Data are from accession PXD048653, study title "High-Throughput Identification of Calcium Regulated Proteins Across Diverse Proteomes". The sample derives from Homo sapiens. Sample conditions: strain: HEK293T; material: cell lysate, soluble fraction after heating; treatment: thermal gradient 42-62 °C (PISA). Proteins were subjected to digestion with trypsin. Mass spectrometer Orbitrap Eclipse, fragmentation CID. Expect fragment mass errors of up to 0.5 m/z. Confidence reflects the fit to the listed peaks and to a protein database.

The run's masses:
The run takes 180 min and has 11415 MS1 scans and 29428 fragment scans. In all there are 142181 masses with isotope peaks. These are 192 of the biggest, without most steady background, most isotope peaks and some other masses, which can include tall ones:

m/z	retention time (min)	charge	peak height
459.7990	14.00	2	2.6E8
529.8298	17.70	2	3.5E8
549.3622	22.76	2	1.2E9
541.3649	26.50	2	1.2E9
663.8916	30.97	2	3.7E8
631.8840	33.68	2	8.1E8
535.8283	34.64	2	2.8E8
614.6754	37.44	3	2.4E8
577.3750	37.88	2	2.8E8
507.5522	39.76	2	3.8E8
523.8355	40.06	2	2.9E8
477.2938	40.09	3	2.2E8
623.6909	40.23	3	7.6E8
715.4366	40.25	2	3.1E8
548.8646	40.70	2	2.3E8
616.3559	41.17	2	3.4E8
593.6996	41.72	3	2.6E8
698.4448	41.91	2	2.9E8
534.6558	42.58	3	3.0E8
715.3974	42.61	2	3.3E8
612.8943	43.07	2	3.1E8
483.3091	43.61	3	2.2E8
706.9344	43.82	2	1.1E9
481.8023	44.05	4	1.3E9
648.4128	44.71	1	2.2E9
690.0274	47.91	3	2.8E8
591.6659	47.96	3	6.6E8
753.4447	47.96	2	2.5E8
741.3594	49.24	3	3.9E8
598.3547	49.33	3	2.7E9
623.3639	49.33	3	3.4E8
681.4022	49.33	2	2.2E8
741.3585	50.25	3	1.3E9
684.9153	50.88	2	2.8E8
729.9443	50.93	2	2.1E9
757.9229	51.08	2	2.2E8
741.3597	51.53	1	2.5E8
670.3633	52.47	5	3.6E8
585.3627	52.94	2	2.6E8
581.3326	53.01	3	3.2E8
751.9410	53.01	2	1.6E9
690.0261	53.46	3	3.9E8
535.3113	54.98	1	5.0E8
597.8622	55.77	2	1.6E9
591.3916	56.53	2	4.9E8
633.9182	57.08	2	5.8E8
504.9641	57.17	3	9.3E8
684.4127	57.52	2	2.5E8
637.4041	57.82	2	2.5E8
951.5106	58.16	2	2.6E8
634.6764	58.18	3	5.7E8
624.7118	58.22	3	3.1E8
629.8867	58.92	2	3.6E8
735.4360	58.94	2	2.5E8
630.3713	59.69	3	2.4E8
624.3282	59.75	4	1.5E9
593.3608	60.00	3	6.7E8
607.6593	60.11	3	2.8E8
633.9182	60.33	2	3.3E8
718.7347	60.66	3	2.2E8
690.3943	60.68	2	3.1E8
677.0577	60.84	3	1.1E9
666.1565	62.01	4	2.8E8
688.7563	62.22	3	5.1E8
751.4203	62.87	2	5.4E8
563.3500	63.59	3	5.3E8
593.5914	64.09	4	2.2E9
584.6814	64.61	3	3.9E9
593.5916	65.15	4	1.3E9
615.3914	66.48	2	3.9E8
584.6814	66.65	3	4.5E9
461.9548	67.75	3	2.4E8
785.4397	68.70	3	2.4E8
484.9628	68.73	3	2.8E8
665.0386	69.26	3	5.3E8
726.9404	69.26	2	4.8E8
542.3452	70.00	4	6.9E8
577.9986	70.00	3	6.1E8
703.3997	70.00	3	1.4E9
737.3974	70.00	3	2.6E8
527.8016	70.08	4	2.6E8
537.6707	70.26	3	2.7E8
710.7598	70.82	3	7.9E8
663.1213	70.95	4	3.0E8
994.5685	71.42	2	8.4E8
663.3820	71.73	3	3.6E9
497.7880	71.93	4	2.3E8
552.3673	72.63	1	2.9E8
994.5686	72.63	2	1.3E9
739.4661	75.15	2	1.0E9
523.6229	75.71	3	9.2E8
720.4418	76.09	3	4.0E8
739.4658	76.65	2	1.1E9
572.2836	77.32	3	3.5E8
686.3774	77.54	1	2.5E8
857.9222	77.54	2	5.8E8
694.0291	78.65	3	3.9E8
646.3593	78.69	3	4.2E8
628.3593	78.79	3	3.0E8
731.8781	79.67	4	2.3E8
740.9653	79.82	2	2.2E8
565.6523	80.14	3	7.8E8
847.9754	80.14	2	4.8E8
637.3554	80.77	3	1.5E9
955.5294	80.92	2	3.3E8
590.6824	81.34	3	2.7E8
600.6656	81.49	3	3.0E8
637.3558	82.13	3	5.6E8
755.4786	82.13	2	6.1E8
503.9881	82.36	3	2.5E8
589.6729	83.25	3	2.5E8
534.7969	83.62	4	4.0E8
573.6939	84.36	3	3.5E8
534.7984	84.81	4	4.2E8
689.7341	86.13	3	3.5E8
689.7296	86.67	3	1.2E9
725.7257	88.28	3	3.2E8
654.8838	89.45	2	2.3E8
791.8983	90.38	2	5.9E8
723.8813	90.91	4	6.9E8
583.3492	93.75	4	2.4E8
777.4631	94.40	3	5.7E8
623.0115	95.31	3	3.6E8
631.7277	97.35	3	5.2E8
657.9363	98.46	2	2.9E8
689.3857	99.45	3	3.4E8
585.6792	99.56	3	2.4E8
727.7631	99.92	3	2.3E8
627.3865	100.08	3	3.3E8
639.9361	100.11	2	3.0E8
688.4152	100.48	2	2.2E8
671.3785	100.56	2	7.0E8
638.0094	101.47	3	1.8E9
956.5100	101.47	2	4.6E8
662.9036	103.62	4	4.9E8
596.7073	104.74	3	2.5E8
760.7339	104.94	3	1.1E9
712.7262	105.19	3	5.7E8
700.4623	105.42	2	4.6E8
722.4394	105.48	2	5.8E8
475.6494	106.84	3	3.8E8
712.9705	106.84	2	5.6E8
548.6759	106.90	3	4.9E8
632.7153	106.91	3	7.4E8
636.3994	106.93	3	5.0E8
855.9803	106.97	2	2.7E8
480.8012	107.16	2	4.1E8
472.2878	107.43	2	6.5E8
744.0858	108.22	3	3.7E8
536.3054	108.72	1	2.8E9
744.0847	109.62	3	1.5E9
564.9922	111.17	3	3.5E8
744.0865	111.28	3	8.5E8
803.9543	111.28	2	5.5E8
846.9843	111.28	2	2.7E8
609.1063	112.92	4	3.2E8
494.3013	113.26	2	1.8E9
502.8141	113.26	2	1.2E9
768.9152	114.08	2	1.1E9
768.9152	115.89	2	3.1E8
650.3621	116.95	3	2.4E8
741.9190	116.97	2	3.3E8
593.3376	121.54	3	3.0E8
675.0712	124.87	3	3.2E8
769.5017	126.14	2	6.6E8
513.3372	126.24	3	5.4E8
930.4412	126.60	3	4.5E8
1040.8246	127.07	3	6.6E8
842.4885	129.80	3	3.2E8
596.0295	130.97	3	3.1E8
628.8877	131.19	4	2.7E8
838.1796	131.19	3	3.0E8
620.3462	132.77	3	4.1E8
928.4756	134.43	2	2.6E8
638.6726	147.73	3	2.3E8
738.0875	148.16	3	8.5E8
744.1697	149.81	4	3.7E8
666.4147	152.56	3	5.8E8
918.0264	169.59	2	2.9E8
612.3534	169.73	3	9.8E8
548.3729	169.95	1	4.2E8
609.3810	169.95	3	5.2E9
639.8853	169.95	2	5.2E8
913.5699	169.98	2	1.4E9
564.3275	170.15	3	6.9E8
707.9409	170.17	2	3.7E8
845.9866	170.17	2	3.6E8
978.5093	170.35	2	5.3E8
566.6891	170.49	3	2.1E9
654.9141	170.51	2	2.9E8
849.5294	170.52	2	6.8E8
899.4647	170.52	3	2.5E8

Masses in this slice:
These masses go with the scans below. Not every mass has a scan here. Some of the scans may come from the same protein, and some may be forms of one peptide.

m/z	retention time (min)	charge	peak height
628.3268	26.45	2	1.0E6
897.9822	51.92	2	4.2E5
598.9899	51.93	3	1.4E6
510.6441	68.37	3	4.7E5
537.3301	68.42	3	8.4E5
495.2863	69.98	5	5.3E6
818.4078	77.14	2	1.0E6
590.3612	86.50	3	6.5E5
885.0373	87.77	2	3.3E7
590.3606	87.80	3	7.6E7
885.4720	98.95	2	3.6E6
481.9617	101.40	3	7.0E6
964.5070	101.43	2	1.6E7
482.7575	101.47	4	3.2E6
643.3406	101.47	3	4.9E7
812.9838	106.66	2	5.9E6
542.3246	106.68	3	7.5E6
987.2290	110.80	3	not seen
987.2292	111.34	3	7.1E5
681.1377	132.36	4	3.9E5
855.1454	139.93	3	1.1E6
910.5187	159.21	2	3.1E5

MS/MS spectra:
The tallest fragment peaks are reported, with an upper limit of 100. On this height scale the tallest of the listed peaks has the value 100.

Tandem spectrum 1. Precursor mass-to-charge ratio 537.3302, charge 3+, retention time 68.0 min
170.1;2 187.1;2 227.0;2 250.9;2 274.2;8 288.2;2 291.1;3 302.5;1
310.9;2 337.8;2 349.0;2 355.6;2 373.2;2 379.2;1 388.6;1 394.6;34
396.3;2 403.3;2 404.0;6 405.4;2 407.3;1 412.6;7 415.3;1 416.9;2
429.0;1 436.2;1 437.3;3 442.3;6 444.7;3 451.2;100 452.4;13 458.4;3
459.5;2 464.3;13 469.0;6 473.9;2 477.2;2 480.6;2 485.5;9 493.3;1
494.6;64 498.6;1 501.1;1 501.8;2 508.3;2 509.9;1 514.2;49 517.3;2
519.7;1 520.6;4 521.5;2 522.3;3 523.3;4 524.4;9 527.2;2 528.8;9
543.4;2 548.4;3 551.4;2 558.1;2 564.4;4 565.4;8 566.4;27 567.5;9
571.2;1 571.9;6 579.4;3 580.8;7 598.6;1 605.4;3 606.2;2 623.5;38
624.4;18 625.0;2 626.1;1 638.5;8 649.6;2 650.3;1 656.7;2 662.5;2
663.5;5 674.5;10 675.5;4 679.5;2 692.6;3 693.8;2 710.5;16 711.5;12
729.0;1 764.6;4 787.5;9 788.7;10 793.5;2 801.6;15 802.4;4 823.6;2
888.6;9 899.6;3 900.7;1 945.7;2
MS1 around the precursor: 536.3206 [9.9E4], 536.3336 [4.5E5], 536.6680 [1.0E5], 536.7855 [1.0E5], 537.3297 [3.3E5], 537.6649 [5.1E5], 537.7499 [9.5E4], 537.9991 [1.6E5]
Rank 1: (tmtpro)-VQAAILSGDK(tmtpro)
Probability: 99%
Source protein: Heat shock cognate 71 kDa protein (HSPA8, P11142)
Assigned peaks: 451.2 b6^2+ or y1 | 494.6 b7^2+ | 514.2 b8-18^2+ | 623.5 y3 | 394.6 b5^2+ | 566.4 y2 | 624.4 y3 iso1 | 710.5 y4 | 674.5 b4 | 787.5 b5 | 567.5 y2 iso1 | 485.5 b7-18^2+ | 412.6 y5^2+ | 469.0 y6^2+ | 675.5 b4 iso1 | 548.4 y2-18 | 605.4 y3-18 | 692.6 y4-18

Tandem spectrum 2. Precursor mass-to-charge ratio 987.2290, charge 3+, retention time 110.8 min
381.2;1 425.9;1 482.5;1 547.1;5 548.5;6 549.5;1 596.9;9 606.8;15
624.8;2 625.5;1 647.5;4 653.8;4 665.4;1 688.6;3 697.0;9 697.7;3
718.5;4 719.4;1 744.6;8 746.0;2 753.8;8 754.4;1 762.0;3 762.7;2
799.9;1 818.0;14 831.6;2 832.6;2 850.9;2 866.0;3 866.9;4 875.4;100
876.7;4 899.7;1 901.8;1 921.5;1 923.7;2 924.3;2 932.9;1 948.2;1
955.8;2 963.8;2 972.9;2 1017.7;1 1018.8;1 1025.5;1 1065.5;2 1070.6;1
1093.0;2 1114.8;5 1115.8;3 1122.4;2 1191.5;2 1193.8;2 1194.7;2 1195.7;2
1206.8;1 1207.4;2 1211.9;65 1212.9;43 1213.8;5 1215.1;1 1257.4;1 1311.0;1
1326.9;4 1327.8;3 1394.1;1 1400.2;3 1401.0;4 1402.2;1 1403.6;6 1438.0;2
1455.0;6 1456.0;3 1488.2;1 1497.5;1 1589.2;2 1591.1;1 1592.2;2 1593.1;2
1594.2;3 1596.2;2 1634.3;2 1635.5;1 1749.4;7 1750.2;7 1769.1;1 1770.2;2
Rank 1: (tmtpro)-K(tmtpro)ILEVGGSLQDPPGELAVTANSR
Probability: 99%
Source protein: Protein unc-45 homolog A (UNC45A, Q9H3U1)
Assigned peaks: 875.4 b11^2+ | 1211.9 y12 | 1212.9 y12 iso1 | 606.8 y12^2+ | 818.0 b10^2+ | 697.0 b8^2+ | 596.9 b5^2+ | 753.8 b9^2+ | 1455.0 y14 | 548.5 y5 | 1114.8 y11 | 547.1 b4^2+ | 1326.9 y13 | 647.5 y6 | 653.8 b7^2+ | 718.5 y7 | 1327.8 y13 iso1 | 1115.8 y11 iso1 | 1456.0 y14 iso1 | 831.6 y8 | 832.6 y8 iso1 | 549.5 y5 iso1 | 719.4 y7 iso1 | 1769.1 y18

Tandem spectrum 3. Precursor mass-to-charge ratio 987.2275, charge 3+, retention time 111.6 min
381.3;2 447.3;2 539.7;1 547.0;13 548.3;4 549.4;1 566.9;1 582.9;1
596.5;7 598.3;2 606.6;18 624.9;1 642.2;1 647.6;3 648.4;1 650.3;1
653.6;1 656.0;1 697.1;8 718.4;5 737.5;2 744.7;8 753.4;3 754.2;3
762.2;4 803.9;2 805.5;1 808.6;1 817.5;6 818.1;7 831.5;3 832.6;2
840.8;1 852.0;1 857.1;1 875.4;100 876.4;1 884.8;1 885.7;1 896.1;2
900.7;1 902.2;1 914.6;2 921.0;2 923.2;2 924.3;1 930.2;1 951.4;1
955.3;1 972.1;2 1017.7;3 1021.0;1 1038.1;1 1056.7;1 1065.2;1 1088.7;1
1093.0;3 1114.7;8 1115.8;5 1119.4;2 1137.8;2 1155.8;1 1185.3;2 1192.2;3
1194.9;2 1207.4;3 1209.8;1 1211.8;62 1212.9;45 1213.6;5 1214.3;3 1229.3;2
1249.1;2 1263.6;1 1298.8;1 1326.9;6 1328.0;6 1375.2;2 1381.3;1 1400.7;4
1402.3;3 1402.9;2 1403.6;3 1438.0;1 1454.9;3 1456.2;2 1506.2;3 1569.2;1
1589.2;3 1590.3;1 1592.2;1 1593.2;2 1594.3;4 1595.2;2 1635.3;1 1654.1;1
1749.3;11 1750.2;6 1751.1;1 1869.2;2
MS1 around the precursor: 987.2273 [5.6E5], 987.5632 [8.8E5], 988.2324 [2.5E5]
The same precursor as scan 2. Recurring here: that scan's y6, y7, y8, y11, y12, y12^2+, y13 and y14.
Rank 1: (tmtpro)-K(tmtpro)ILEVGGSLQDPPGELAVTANSR
Probability: 99%
Source protein: Protein unc-45 homolog A (UNC45A, Q9H3U1)
Assigned peaks: 875.4 b11^2+ | 1211.8 y12 | 1212.9 y12 iso1 | 606.6 y12^2+ | 547.0 b4^2+ | 1749.3 b11 | 1114.7 y11 | 697.1 b8^2+ | 596.5 b5^2+ | 1326.9 y13 | 1328.0 y13 iso1 | 1750.2 b11 iso1 | 718.4 y7 | 1115.8 y11 iso1 | 548.3 y5 | 1093.0 b4 | 1017.7 y10 | 647.6 y6 | 1192.2 b5 | 1506.2 b9 | 1454.9 y14 | 831.5 y8 | 1375.2 b8-18 | 648.4 y6 iso1 | 549.4 y5 iso1

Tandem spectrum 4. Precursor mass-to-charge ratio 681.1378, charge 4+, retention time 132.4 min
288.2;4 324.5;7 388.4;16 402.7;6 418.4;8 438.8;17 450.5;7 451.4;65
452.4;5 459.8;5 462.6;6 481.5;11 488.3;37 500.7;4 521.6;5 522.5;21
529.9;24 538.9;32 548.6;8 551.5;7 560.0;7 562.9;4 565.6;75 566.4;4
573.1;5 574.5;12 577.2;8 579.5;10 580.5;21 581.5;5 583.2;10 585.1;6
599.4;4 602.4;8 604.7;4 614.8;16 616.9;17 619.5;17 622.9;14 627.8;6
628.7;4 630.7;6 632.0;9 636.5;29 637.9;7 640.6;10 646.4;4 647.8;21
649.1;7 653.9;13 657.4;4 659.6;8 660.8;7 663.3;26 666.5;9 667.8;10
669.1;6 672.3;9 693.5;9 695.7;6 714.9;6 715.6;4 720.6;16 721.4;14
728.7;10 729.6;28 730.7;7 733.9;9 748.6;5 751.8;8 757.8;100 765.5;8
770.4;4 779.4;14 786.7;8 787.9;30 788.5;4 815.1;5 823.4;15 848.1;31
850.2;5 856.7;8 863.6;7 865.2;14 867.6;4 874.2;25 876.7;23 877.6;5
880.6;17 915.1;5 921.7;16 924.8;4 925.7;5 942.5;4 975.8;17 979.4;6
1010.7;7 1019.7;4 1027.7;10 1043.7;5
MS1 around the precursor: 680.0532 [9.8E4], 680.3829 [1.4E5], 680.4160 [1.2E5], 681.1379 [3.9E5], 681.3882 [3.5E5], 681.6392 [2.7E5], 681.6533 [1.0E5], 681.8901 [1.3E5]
Rank 1: (tmtpro)-LPVDFVTADK(tmtpro)FDENAK(tmtpro)
Probability: 99%
Source protein: Phosphoglycerate kinase 1 (PGK1, P00558)
Assigned peaks: 565.6 b8-18^2+ | 451.4 y1 | 848.1 b10^2+ | 787.9 y8^2+ | 636.5 y3 | 729.6 b4 | 874.2 y10^2+ | 876.7 b5 | 522.5 y2 | 975.8 b6 | 880.6 y5 | 619.5 y3-17 | 921.7 b11^2+ | 574.5 b8^2+ | 1027.7 y6 | 632.0 b9^2+ | 418.4 b1 | 765.5 y4 | 863.6 y5-17 | 452.4 y1 iso1 | 1043.7 b13^2+ | 877.6 b5 iso1

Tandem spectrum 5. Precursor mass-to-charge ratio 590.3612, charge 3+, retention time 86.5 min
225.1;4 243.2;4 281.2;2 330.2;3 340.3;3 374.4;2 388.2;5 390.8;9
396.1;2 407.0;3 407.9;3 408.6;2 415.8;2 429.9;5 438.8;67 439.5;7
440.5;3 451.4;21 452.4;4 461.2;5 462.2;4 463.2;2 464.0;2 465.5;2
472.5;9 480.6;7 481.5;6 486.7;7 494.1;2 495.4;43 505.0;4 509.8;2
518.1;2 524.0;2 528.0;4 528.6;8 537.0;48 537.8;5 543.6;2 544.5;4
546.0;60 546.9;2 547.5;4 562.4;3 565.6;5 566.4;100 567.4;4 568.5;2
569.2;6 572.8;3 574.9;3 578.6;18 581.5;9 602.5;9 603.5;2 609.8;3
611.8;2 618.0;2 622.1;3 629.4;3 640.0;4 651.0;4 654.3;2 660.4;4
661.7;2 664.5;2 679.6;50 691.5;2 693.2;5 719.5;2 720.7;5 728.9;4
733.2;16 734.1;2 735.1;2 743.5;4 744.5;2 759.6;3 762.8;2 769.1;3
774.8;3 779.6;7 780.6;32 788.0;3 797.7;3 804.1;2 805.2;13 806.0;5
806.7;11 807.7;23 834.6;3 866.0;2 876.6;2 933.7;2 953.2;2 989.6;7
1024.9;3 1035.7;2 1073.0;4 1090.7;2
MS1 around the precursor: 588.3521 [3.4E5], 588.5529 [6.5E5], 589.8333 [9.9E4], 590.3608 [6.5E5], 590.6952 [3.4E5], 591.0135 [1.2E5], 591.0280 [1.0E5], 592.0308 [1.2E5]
Rank 1: (ac)-SLSNK(tmtpro)LTLDK(tmtpro)
Probability: 95%
Source protein: Phosphoglycerate kinase 1 (PGK1, P00558)
Assigned peaks: 566.4 y2 | 438.8 b5^2+ | 546.0 b7^2+ | 679.6 y3 | 537.0 b7-18^2+ | 495.4 b6^2+ | 780.6 y4 | 451.4 y1 | 390.8 y4^2+ | 602.5 b8^2+ | 243.2 b2 | 452.4 y1 iso1 | 567.4 y2 iso1 | 876.6 b5 | 1090.7 b7

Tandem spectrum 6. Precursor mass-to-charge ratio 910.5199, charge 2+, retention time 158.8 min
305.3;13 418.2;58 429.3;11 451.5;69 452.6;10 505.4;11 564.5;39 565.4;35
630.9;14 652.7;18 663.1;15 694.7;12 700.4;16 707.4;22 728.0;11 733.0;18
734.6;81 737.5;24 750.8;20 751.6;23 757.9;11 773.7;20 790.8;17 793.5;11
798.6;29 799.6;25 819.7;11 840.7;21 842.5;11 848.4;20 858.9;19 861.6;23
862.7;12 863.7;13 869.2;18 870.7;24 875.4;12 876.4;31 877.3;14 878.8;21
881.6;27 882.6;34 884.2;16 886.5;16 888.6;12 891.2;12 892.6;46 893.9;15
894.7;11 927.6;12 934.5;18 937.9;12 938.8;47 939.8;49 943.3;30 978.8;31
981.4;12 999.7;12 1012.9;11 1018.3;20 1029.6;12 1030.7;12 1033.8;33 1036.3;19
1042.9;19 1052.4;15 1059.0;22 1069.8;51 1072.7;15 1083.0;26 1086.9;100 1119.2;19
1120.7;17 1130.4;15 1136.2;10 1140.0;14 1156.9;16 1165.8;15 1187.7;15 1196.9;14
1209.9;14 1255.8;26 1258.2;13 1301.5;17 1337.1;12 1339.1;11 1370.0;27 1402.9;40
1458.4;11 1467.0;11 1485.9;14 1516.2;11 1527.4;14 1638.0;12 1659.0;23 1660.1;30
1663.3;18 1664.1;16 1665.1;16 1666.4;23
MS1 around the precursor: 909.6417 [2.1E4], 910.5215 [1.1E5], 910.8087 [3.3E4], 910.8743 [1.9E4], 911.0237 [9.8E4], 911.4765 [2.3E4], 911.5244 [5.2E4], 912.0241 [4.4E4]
Rank 1: (tmtpro)-IFSVMGFPADK(tmtpro)
Probability: 98%
Source protein: Cyclin-dependent kinase 19 (CDK19, Q9BWU1)
Assigned peaks: 1086.9 b7 | 734.6 y4 | 451.5 y1 | 418.2 b1 | 1069.8 y7 | 939.8 b6 | 938.8 y6 | 1402.9 y10 | 882.6 b5 | 881.6 y5 | 1370.0 b10 | 1255.8 y9 | 751.6 b4 | 652.7 b3 | 1165.8 b8-18 | 863.7 y5-18 | 452.6 y1 iso1

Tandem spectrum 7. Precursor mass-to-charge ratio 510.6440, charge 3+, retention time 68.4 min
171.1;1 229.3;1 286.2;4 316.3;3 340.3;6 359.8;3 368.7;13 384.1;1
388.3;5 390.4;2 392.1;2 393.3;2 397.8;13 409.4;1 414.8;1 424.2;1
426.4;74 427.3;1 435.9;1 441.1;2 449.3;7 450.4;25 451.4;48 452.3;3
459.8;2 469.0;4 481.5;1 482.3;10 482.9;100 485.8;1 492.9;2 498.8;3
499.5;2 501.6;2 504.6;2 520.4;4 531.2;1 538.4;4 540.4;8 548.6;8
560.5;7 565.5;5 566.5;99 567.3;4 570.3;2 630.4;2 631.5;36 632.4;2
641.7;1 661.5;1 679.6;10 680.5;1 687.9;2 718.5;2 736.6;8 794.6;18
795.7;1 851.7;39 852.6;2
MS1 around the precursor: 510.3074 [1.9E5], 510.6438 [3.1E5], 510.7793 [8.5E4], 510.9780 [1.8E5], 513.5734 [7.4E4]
Rank 1: (tmtpro)-AAIAYGLDK(tmtpro)
Probability: 60%
Other possibilities: (tmtpro)-AALAYGLDK(tmtpro) - 40%
These differ only by I and L, which have the same mass.
Source protein: Heat shock cognate 71 kDa protein (HSPA8, P11142) (or a close relative)
Assigned peaks (first sequence): 482.9 b7^2+ | 566.5 y2 | 426.4 b6^2+ | 451.4 y1 | 851.7 b6 | 631.5 b4 | 450.4 y5^2+ | 794.6 b5 | 397.8 b5^2+ | 368.7 y4^2+ | 679.6 y3 | 540.4 b8^2+ | 736.6 y4 | 560.5 b3 | 340.3 y3^2+ | 567.3 y2 iso1 | 359.8 y4-18^2+ | 316.3 b4^2+ | 452.3 y1 iso1 | 632.4 b4 iso1 | 852.6 b6 iso1 | 680.5 y3 iso1 | 795.7 b5 iso1

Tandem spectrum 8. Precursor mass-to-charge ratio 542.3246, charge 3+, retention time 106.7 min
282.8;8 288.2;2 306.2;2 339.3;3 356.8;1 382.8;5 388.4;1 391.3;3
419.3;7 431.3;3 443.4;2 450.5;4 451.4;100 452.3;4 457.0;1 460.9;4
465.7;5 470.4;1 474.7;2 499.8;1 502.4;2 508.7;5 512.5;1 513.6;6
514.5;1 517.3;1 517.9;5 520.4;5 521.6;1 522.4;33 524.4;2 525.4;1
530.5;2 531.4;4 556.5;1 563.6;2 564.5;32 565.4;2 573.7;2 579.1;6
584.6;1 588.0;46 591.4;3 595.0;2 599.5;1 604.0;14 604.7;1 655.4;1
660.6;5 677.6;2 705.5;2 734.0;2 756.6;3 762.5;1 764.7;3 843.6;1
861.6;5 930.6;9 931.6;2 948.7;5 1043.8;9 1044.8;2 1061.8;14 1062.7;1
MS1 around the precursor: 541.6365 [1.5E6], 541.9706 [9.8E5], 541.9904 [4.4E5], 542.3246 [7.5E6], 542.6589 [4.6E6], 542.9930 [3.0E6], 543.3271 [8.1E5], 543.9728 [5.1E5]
Rank 1: ASFITANGVSLLK(tmtpro)
Probability: 99%
Source protein: Protein unc-45 homolog A (UNC45A, Q9H3U1)
Assigned peaks: 451.4 y1 | 588.0 b12^2+ | 522.4 b11-18^2+ | 564.5 y2 | 1061.8 b11 | 604.0 y9^2+ | 930.6 b10-18 | 1043.8 b11-18 | 282.8 y2^2+ | 419.3 b4 | 579.1 b12-18^2+ | 948.7 b10 | 517.9 y7^2+ | 382.8 y4^2+ | 520.4 b5 | 861.6 b9 | 531.4 b11^2+ | 460.9 y6^2+ | 452.3 y1 iso1 | 764.7 y4 | 591.4 b6 | 391.3 a4 | 431.3 b9^2+ | 288.2 b3-18 | 595.0 y9-18^2+ | 734.0 y11^2+ | 705.5 b7 | 565.4 y2 iso1 | 1044.8 b11-18 iso1 | 521.6 b5 iso1 | 1062.7 b11 iso1

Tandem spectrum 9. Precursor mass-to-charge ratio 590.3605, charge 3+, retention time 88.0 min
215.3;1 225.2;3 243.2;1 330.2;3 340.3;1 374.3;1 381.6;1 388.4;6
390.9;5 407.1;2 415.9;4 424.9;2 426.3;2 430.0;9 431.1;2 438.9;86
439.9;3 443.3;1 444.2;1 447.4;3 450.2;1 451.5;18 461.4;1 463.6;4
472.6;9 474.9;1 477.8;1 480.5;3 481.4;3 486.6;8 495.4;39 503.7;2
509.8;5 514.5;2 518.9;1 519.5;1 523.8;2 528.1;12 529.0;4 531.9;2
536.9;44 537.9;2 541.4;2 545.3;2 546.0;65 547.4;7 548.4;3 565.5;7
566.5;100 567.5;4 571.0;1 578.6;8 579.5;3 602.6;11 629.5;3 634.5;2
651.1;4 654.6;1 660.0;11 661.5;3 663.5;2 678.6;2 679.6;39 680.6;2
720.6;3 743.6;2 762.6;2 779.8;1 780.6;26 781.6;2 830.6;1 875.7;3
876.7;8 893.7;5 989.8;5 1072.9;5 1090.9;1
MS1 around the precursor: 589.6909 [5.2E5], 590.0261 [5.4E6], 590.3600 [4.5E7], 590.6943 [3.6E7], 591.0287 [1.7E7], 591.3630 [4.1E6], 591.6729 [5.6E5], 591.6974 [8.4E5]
The same precursor as scan 5, but 2 min later. Shared peaks include scan 5's b6^2+, b7^2+, b8^2+, y1, y2, y3, y4 and y4^2+.
Rank 1: (ac)-SLSNK(tmtpro)LTLDK(tmtpro)
Probability: 99%
Source protein: Phosphoglycerate kinase 1 (PGK1, P00558)
Assigned peaks: 566.5 y2 | 438.9 b5^2+ | 546.0 b7^2+ | 536.9 b7-18^2+ | 679.6 y3 | 495.4 b6^2+ | 780.6 y4 | 451.5 y1 | 660.0 b9^2+ | 602.6 b8^2+ | 430.0 b5-18^2+ | 486.6 b6-18^2+ | 876.7 b5 or y5-17 | 989.8 b6 | 1072.9 b7-18 | 893.7 y5 | 390.9 y4^2+ | 567.5 y2 iso1 | 651.1 b9-18^2+ | 447.4 y5^2+ | 330.2 b3 | 875.7 y5-18 | 225.2 b2-18 | 661.5 y3-18 | 720.6 y7^2+ | 663.5 y6^2+ | 426.3 b4-18 | 781.6 y4 iso1 | 680.6 y3 iso1

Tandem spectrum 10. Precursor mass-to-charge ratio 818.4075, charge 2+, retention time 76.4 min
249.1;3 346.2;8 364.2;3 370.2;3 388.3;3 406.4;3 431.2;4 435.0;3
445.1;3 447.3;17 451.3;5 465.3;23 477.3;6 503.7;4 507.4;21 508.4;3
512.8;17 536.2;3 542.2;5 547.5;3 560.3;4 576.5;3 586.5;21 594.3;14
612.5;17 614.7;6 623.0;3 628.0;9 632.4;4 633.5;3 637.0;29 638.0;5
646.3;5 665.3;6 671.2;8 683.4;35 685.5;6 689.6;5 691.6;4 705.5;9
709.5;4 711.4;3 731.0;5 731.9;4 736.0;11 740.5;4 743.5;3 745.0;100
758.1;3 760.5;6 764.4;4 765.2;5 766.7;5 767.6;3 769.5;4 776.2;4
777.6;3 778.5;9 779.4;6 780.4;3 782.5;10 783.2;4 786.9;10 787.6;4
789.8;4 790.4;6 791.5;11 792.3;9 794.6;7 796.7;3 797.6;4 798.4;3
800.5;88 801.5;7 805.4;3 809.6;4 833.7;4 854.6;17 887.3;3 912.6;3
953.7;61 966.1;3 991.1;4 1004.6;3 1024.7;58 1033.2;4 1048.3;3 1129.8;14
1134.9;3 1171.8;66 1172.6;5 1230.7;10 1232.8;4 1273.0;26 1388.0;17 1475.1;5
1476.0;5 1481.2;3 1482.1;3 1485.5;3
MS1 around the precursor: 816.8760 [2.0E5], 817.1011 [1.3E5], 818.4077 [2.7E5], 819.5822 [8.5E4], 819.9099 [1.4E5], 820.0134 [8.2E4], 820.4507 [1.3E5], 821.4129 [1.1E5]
Rank 1: (tmtpro)-TTPSYVAFTDTE
Probability: 99%
Source protein: Heat shock cognate 71 kDa protein (HSPA8, P11142) (or a close relative)
Assigned peaks: 1171.8 b8 | 953.7 b6 | 1024.7 b7 | 683.4 y6 | 1273.0 b9 | 465.3 y4 | 507.4 b2 | 586.5 b3-18 | 854.6 b5 | 1388.0 b10 | 447.3 y4-18 | 612.5 y5 | 594.3 y5-18 | 1129.8 y10 | 782.5 y7 | 1230.7 y11 | 346.2 y3-18 | 1172.6 b8 iso1 | 691.6 b4 | 764.4 y7-18 | 809.6 prec-18^2+ | 576.5 a3 | 508.4 b2 iso1 | 364.2 y3 | 406.4 b1

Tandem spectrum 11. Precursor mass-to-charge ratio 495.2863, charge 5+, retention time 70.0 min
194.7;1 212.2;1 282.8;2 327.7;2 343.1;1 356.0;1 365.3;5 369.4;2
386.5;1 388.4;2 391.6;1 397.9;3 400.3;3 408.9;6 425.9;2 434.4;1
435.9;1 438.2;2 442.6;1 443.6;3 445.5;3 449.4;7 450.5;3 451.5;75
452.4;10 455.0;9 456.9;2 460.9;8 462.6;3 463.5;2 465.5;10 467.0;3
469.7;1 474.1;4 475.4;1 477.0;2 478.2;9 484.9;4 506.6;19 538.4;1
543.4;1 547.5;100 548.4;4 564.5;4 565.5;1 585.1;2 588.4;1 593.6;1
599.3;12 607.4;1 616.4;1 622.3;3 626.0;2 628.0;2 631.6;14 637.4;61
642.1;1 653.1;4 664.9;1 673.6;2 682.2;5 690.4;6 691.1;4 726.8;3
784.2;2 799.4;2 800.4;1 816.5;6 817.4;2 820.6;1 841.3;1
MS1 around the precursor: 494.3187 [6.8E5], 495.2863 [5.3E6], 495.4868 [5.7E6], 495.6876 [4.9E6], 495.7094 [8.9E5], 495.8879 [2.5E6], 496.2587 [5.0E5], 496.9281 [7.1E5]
Rank 1: (tmtpro)-K(tmtpro)GEGLPNFDNNNIK(tmtpro)
Probability: 90%
Source protein: DnaJ homolog subfamily B member 11 (DNAJB11, Q9UBS4)
Assigned peaks: 547.5 b5^2+ | 451.5 y1 | 452.4 y1 iso1 | 690.4 y9^2+ | 653.1 b7^2+ | 564.5 y2 | 397.9 b2^2+ | 369.4 b1^2+ | 565.5 y2 iso1

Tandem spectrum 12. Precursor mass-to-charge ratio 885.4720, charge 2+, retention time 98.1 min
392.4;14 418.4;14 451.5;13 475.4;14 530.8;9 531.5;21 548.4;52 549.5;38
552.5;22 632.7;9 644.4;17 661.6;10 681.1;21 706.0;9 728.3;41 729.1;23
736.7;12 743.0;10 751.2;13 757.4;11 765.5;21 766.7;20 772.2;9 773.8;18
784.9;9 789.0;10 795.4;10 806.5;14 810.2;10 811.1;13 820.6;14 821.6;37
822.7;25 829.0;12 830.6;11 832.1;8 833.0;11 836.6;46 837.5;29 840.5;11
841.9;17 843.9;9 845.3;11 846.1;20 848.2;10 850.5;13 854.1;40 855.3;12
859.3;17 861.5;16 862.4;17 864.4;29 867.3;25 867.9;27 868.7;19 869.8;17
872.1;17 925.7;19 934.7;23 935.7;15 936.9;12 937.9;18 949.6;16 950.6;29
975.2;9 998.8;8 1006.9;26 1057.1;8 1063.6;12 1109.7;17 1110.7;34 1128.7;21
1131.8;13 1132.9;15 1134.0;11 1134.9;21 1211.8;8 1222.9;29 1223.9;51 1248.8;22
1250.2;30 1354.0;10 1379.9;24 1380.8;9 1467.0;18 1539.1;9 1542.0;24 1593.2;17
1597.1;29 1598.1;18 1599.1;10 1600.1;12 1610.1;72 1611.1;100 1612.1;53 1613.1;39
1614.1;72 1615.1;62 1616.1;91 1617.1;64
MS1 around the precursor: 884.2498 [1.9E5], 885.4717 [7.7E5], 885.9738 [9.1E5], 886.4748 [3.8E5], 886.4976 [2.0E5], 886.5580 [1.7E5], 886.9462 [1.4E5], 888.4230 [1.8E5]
Rank 1: (tmtpro)-SMNQAIC(cam)IPLYR
Probability: 90%
Source protein: Anaphase-promoting complex subunit 4 (ANAPC4, Q9UJX5)
Assigned peaks: 548.4 y4 | 836.6 b5 | 821.6 y6 | 837.5 b5 iso1 | 1222.9 b8 | 822.7 y6 iso1 | 934.7 y7 | 765.5 b4 | 531.5 y4-17 | 1109.7 b7 | 949.6 b6 | 935.7 y7 iso1 | 392.4 b1 | 451.5 y3 | 661.6 y5

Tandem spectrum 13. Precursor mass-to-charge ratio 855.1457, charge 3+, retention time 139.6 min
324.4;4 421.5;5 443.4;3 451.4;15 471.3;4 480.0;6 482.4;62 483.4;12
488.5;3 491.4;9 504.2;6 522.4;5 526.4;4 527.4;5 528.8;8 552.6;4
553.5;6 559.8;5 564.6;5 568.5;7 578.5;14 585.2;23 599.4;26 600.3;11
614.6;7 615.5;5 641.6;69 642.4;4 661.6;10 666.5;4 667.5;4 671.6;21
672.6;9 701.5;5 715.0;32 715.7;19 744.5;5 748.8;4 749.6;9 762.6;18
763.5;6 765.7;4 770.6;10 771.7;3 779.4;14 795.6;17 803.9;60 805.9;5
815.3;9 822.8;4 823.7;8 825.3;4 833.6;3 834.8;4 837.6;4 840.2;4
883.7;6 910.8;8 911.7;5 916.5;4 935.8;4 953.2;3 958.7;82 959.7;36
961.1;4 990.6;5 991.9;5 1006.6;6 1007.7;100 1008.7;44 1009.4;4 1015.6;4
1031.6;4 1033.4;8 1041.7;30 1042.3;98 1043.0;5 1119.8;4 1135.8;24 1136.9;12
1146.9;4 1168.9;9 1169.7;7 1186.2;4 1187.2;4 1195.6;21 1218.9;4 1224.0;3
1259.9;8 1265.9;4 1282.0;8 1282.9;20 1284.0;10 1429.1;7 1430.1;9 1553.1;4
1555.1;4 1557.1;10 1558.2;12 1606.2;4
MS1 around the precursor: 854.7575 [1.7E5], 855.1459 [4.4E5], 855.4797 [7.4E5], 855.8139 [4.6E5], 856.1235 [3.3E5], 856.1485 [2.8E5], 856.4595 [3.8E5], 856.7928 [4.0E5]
Rank 1: (tmtpro)-SVSPSPVPLLFQPDQNAPPIR
Probability: 99%
Source protein: Isoform 2 of Kinesin-like protein KIF23 (KIF23, Q02241-2) (or a close relative)
Assigned peaks: 1007.7 y9 | 958.7 b7 | 641.6 b10^2+ | 482.4 y4 | 803.9 y14^2+ | 1008.7 y9 iso1 | 959.7 b7 iso1 | 715.0 b11^2+ | 1041.7 b17^2+ | 1135.8 y10 | 585.2 b9^2+ | 1195.6 b20^2+ | 1282.9 y11 | 762.6 b5 | 795.6 y7 | 578.5 b3 | 779.4 b12^2+ | 1136.9 y10 iso1 | 483.4 y4 iso1 | 1284.0 y11 iso1 | 1557.1 b12 | 491.4 b2 | 1168.9 b9 | 1282.0 b10 | 1169.7 b9 iso1 | 568.5 y10^2+ | 1429.1 b11 | 763.5 b5 iso1 | 553.5 y5 | 990.6 y9-17 | 1606.2 y14

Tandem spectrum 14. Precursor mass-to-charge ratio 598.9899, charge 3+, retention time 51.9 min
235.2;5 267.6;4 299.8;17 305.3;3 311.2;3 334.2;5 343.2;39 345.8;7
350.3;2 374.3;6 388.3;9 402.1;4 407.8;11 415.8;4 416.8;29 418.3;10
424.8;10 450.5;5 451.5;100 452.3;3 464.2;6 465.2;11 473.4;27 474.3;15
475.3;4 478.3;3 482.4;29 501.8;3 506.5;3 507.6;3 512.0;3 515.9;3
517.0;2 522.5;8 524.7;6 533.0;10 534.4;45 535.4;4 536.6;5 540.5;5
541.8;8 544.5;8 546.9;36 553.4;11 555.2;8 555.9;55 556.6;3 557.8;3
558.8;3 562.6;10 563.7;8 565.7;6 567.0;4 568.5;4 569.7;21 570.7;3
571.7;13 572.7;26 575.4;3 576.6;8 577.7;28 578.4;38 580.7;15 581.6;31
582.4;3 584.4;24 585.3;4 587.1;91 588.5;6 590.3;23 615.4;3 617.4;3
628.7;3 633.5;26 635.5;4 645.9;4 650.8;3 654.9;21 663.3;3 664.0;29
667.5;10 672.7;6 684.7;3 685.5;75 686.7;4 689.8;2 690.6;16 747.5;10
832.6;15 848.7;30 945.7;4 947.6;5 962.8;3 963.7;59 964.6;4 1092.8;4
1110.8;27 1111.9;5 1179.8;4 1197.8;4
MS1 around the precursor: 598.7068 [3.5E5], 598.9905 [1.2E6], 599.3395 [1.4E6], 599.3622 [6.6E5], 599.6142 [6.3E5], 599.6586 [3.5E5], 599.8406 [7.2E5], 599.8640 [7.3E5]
Rank 1: (tmtpro)-LGSAGGTDFSM(ox)K(tmtpro)
Probability: 99%
Source protein: Protein unc-45 homolog A (UNC45A, Q9H3U1)
Assigned peaks: 451.5 y1 | 685.5 y3 | 963.7 b8 | 555.9 b9^2+ | 534.4 a3 | 546.9 b9-18^2+ | 848.7 b7 | 482.4 b8^2+ | 664.0 b11-18^2+ | 473.4 b8-18^2+ | 1110.8 b9 | 633.5 b4 | 690.6 b5 | 832.6 y4 | 553.4 y7^2+ | 562.6 b3 | 747.5 b6 | 667.5 y3-18 | 424.8 b7^2+ | 947.6 y5 | 1111.9 b9 iso1 | 1179.8 b10-18 | 964.6 b8 iso1 | 945.7 b8-18 | 686.7 y3 iso1 | 1197.8 b10 | 452.3 y1 iso1

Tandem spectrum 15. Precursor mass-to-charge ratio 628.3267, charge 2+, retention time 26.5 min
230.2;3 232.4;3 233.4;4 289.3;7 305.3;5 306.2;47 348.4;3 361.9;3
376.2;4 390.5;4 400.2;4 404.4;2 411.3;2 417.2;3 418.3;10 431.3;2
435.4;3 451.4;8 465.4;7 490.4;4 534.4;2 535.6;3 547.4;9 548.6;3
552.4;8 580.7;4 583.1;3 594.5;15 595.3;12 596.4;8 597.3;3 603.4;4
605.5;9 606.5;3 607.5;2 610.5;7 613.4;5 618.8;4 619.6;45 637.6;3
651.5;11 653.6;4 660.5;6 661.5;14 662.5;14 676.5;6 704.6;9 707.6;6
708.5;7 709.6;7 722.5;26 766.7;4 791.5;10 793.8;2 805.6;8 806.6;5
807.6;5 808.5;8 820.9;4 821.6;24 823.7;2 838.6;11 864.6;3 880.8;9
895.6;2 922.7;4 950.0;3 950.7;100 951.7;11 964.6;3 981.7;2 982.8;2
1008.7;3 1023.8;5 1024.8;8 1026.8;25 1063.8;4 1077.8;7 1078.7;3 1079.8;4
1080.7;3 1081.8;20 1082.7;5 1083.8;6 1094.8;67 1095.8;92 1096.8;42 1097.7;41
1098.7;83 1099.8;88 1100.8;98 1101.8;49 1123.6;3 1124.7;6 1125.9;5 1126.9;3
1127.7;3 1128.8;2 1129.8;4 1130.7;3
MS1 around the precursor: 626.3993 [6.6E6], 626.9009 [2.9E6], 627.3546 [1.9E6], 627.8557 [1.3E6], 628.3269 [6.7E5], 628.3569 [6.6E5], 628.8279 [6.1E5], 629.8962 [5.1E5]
Rank 1: (tmtpro)-C(cam)SVAVEMR
Probability: 99%
Source protein: Isoform 2 of Kinesin-like protein KIF23 (KIF23, Q02241-2) (or a close relative)
Assigned peaks: 950.7 b6 | 306.2 y2 | 619.6 prec-18^2+ | 722.5 b4 | 821.6 b5 | 1081.8 b7 | 951.7 b6 iso1 | 651.5 b3 | 791.5 y7 | 418.3 y3-17 | 605.5 y5 | 704.6 y6 | 552.4 b2 | 289.3 y2-17 | 465.4 b1 | 1082.7 b7 iso1 | 606.5 y5 iso1 | 435.4 y3

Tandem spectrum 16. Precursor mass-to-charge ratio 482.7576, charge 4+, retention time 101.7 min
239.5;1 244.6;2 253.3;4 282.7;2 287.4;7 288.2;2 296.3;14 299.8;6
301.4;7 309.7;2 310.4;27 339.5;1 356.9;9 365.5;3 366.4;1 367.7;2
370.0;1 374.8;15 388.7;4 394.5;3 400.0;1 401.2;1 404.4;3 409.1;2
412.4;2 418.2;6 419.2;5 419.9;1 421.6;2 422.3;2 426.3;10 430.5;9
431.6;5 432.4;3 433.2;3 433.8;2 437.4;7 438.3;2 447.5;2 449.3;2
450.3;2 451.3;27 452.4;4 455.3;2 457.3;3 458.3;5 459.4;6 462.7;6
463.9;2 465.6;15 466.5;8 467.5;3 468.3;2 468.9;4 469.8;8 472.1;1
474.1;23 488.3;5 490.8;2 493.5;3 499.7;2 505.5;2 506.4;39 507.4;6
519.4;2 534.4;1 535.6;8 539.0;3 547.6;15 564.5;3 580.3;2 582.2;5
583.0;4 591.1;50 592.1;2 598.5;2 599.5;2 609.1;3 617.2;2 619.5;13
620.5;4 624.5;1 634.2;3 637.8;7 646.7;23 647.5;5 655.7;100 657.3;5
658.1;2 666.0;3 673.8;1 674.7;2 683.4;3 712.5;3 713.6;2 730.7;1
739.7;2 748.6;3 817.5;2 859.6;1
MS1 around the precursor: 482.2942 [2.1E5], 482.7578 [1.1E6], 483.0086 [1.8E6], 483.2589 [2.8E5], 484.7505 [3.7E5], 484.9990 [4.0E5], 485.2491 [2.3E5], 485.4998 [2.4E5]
Rank 1: (tmtpro)-NSLESYAFNM(ox)K(tmtpro)
Probability: 99%
Source protein: Heat shock cognate 71 kDa protein (HSPA8, P11142)
Assigned peaks: 655.7 y8^2+ | 591.1 y7^2+ | 506.4 b2 | 451.3 y1 | 310.4 b3^2+ | 646.7 y8-18^2+ or y8-17^2+ | 374.8 b4^2+ | 465.6 y5^2+ | 547.6 y6^2+ | 619.5 b3 | 430.5 y4^2+ | 356.9 y3^2+ | 507.4 b2 iso1 | 620.5 b3 iso1 | 452.4 y1 iso1 | 748.6 b4 | 712.5 y3 | 598.5 y2 | 713.6 y3 iso1

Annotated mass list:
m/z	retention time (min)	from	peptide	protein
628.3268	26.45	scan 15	(tmtpro)-C(cam)SVAVEMR	KIF23 (or a close relative)
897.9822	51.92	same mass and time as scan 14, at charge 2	(tmtpro)-LGSAGGTDFSM(ox)K(tmtpro)	UNC45A
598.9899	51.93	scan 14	(tmtpro)-LGSAGGTDFSM(ox)K(tmtpro)	UNC45A
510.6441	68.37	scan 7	(tmtpro)-AAIAYGLDK(tmtpro) (I or L uncertain)	HSPA8 (or a close relative)
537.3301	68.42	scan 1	(tmtpro)-VQAAILSGDK(tmtpro)	HSPA8
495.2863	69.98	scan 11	(tmtpro)-K(tmtpro)GEGLPNFDNNNIK(tmtpro)	DNAJB11
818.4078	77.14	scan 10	(tmtpro)-TTPSYVAFTDTE	HSPA8 (or a close relative)
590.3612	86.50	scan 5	(ac)-SLSNK(tmtpro)LTLDK(tmtpro)	PGK1
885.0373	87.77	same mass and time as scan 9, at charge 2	(ac)-SLSNK(tmtpro)LTLDK(tmtpro)	PGK1
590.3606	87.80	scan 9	(ac)-SLSNK(tmtpro)LTLDK(tmtpro)	PGK1
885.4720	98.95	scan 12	(tmtpro)-SMNQAIC(cam)IPLYR	ANAPC4
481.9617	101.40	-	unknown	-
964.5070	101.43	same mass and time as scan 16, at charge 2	(tmtpro)-NSLESYAFNM(ox)K(tmtpro)	HSPA8
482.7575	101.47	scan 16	(tmtpro)-NSLESYAFNM(ox)K(tmtpro)	HSPA8
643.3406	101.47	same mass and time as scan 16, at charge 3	(tmtpro)-NSLESYAFNM(ox)K(tmtpro)	HSPA8
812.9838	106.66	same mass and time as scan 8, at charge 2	ASFITANGVSLLK(tmtpro)	UNC45A
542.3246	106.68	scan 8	ASFITANGVSLLK(tmtpro)	UNC45A
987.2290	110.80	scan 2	(tmtpro)-K(tmtpro)ILEVGGSLQDPPGELAVTANSR	UNC45A
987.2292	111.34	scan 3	(tmtpro)-K(tmtpro)ILEVGGSLQDPPGELAVTANSR	UNC45A
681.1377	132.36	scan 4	(tmtpro)-LPVDFVTADK(tmtpro)FDENAK(tmtpro)	PGK1
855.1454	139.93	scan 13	(tmtpro)-SVSPSPVPLLFQPDQNAPPIR	KIF23 (or a close relative)
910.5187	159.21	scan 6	(tmtpro)-IFSVMGFPADK(tmtpro)	CDK19

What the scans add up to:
- Scans 1, 7, 10 and 16: 4 peptides of Heat shock cognate 71 kDa protein (HSPA8, P11142). These scans cover residues 37-48, 179-187, 375-384 and 540-550 of its 646 residues. 2 of the peptides could also come from a close relative.
- Scans 2, 3, 8 and 14: 3 peptides of Protein unc-45 homolog A (UNC45A, Q9H3U1). These scans cover residues 346-368, 471-483 and 505-516 of its 944 residues.
- Scans 4, 5 and 9: 2 peptides of Phosphoglycerate kinase 1 (PGK1, P00558). These scans cover residues 2-11 and 282-297 of its 417 residues.
- Scans 13 and 15: 2 peptides of Isoform 2 of Kinesin-like protein KIF23 (KIF23, Q02241-2). These scans cover residues 682-702 and 829-836 of its 856 residues. Each could also come from a close relative.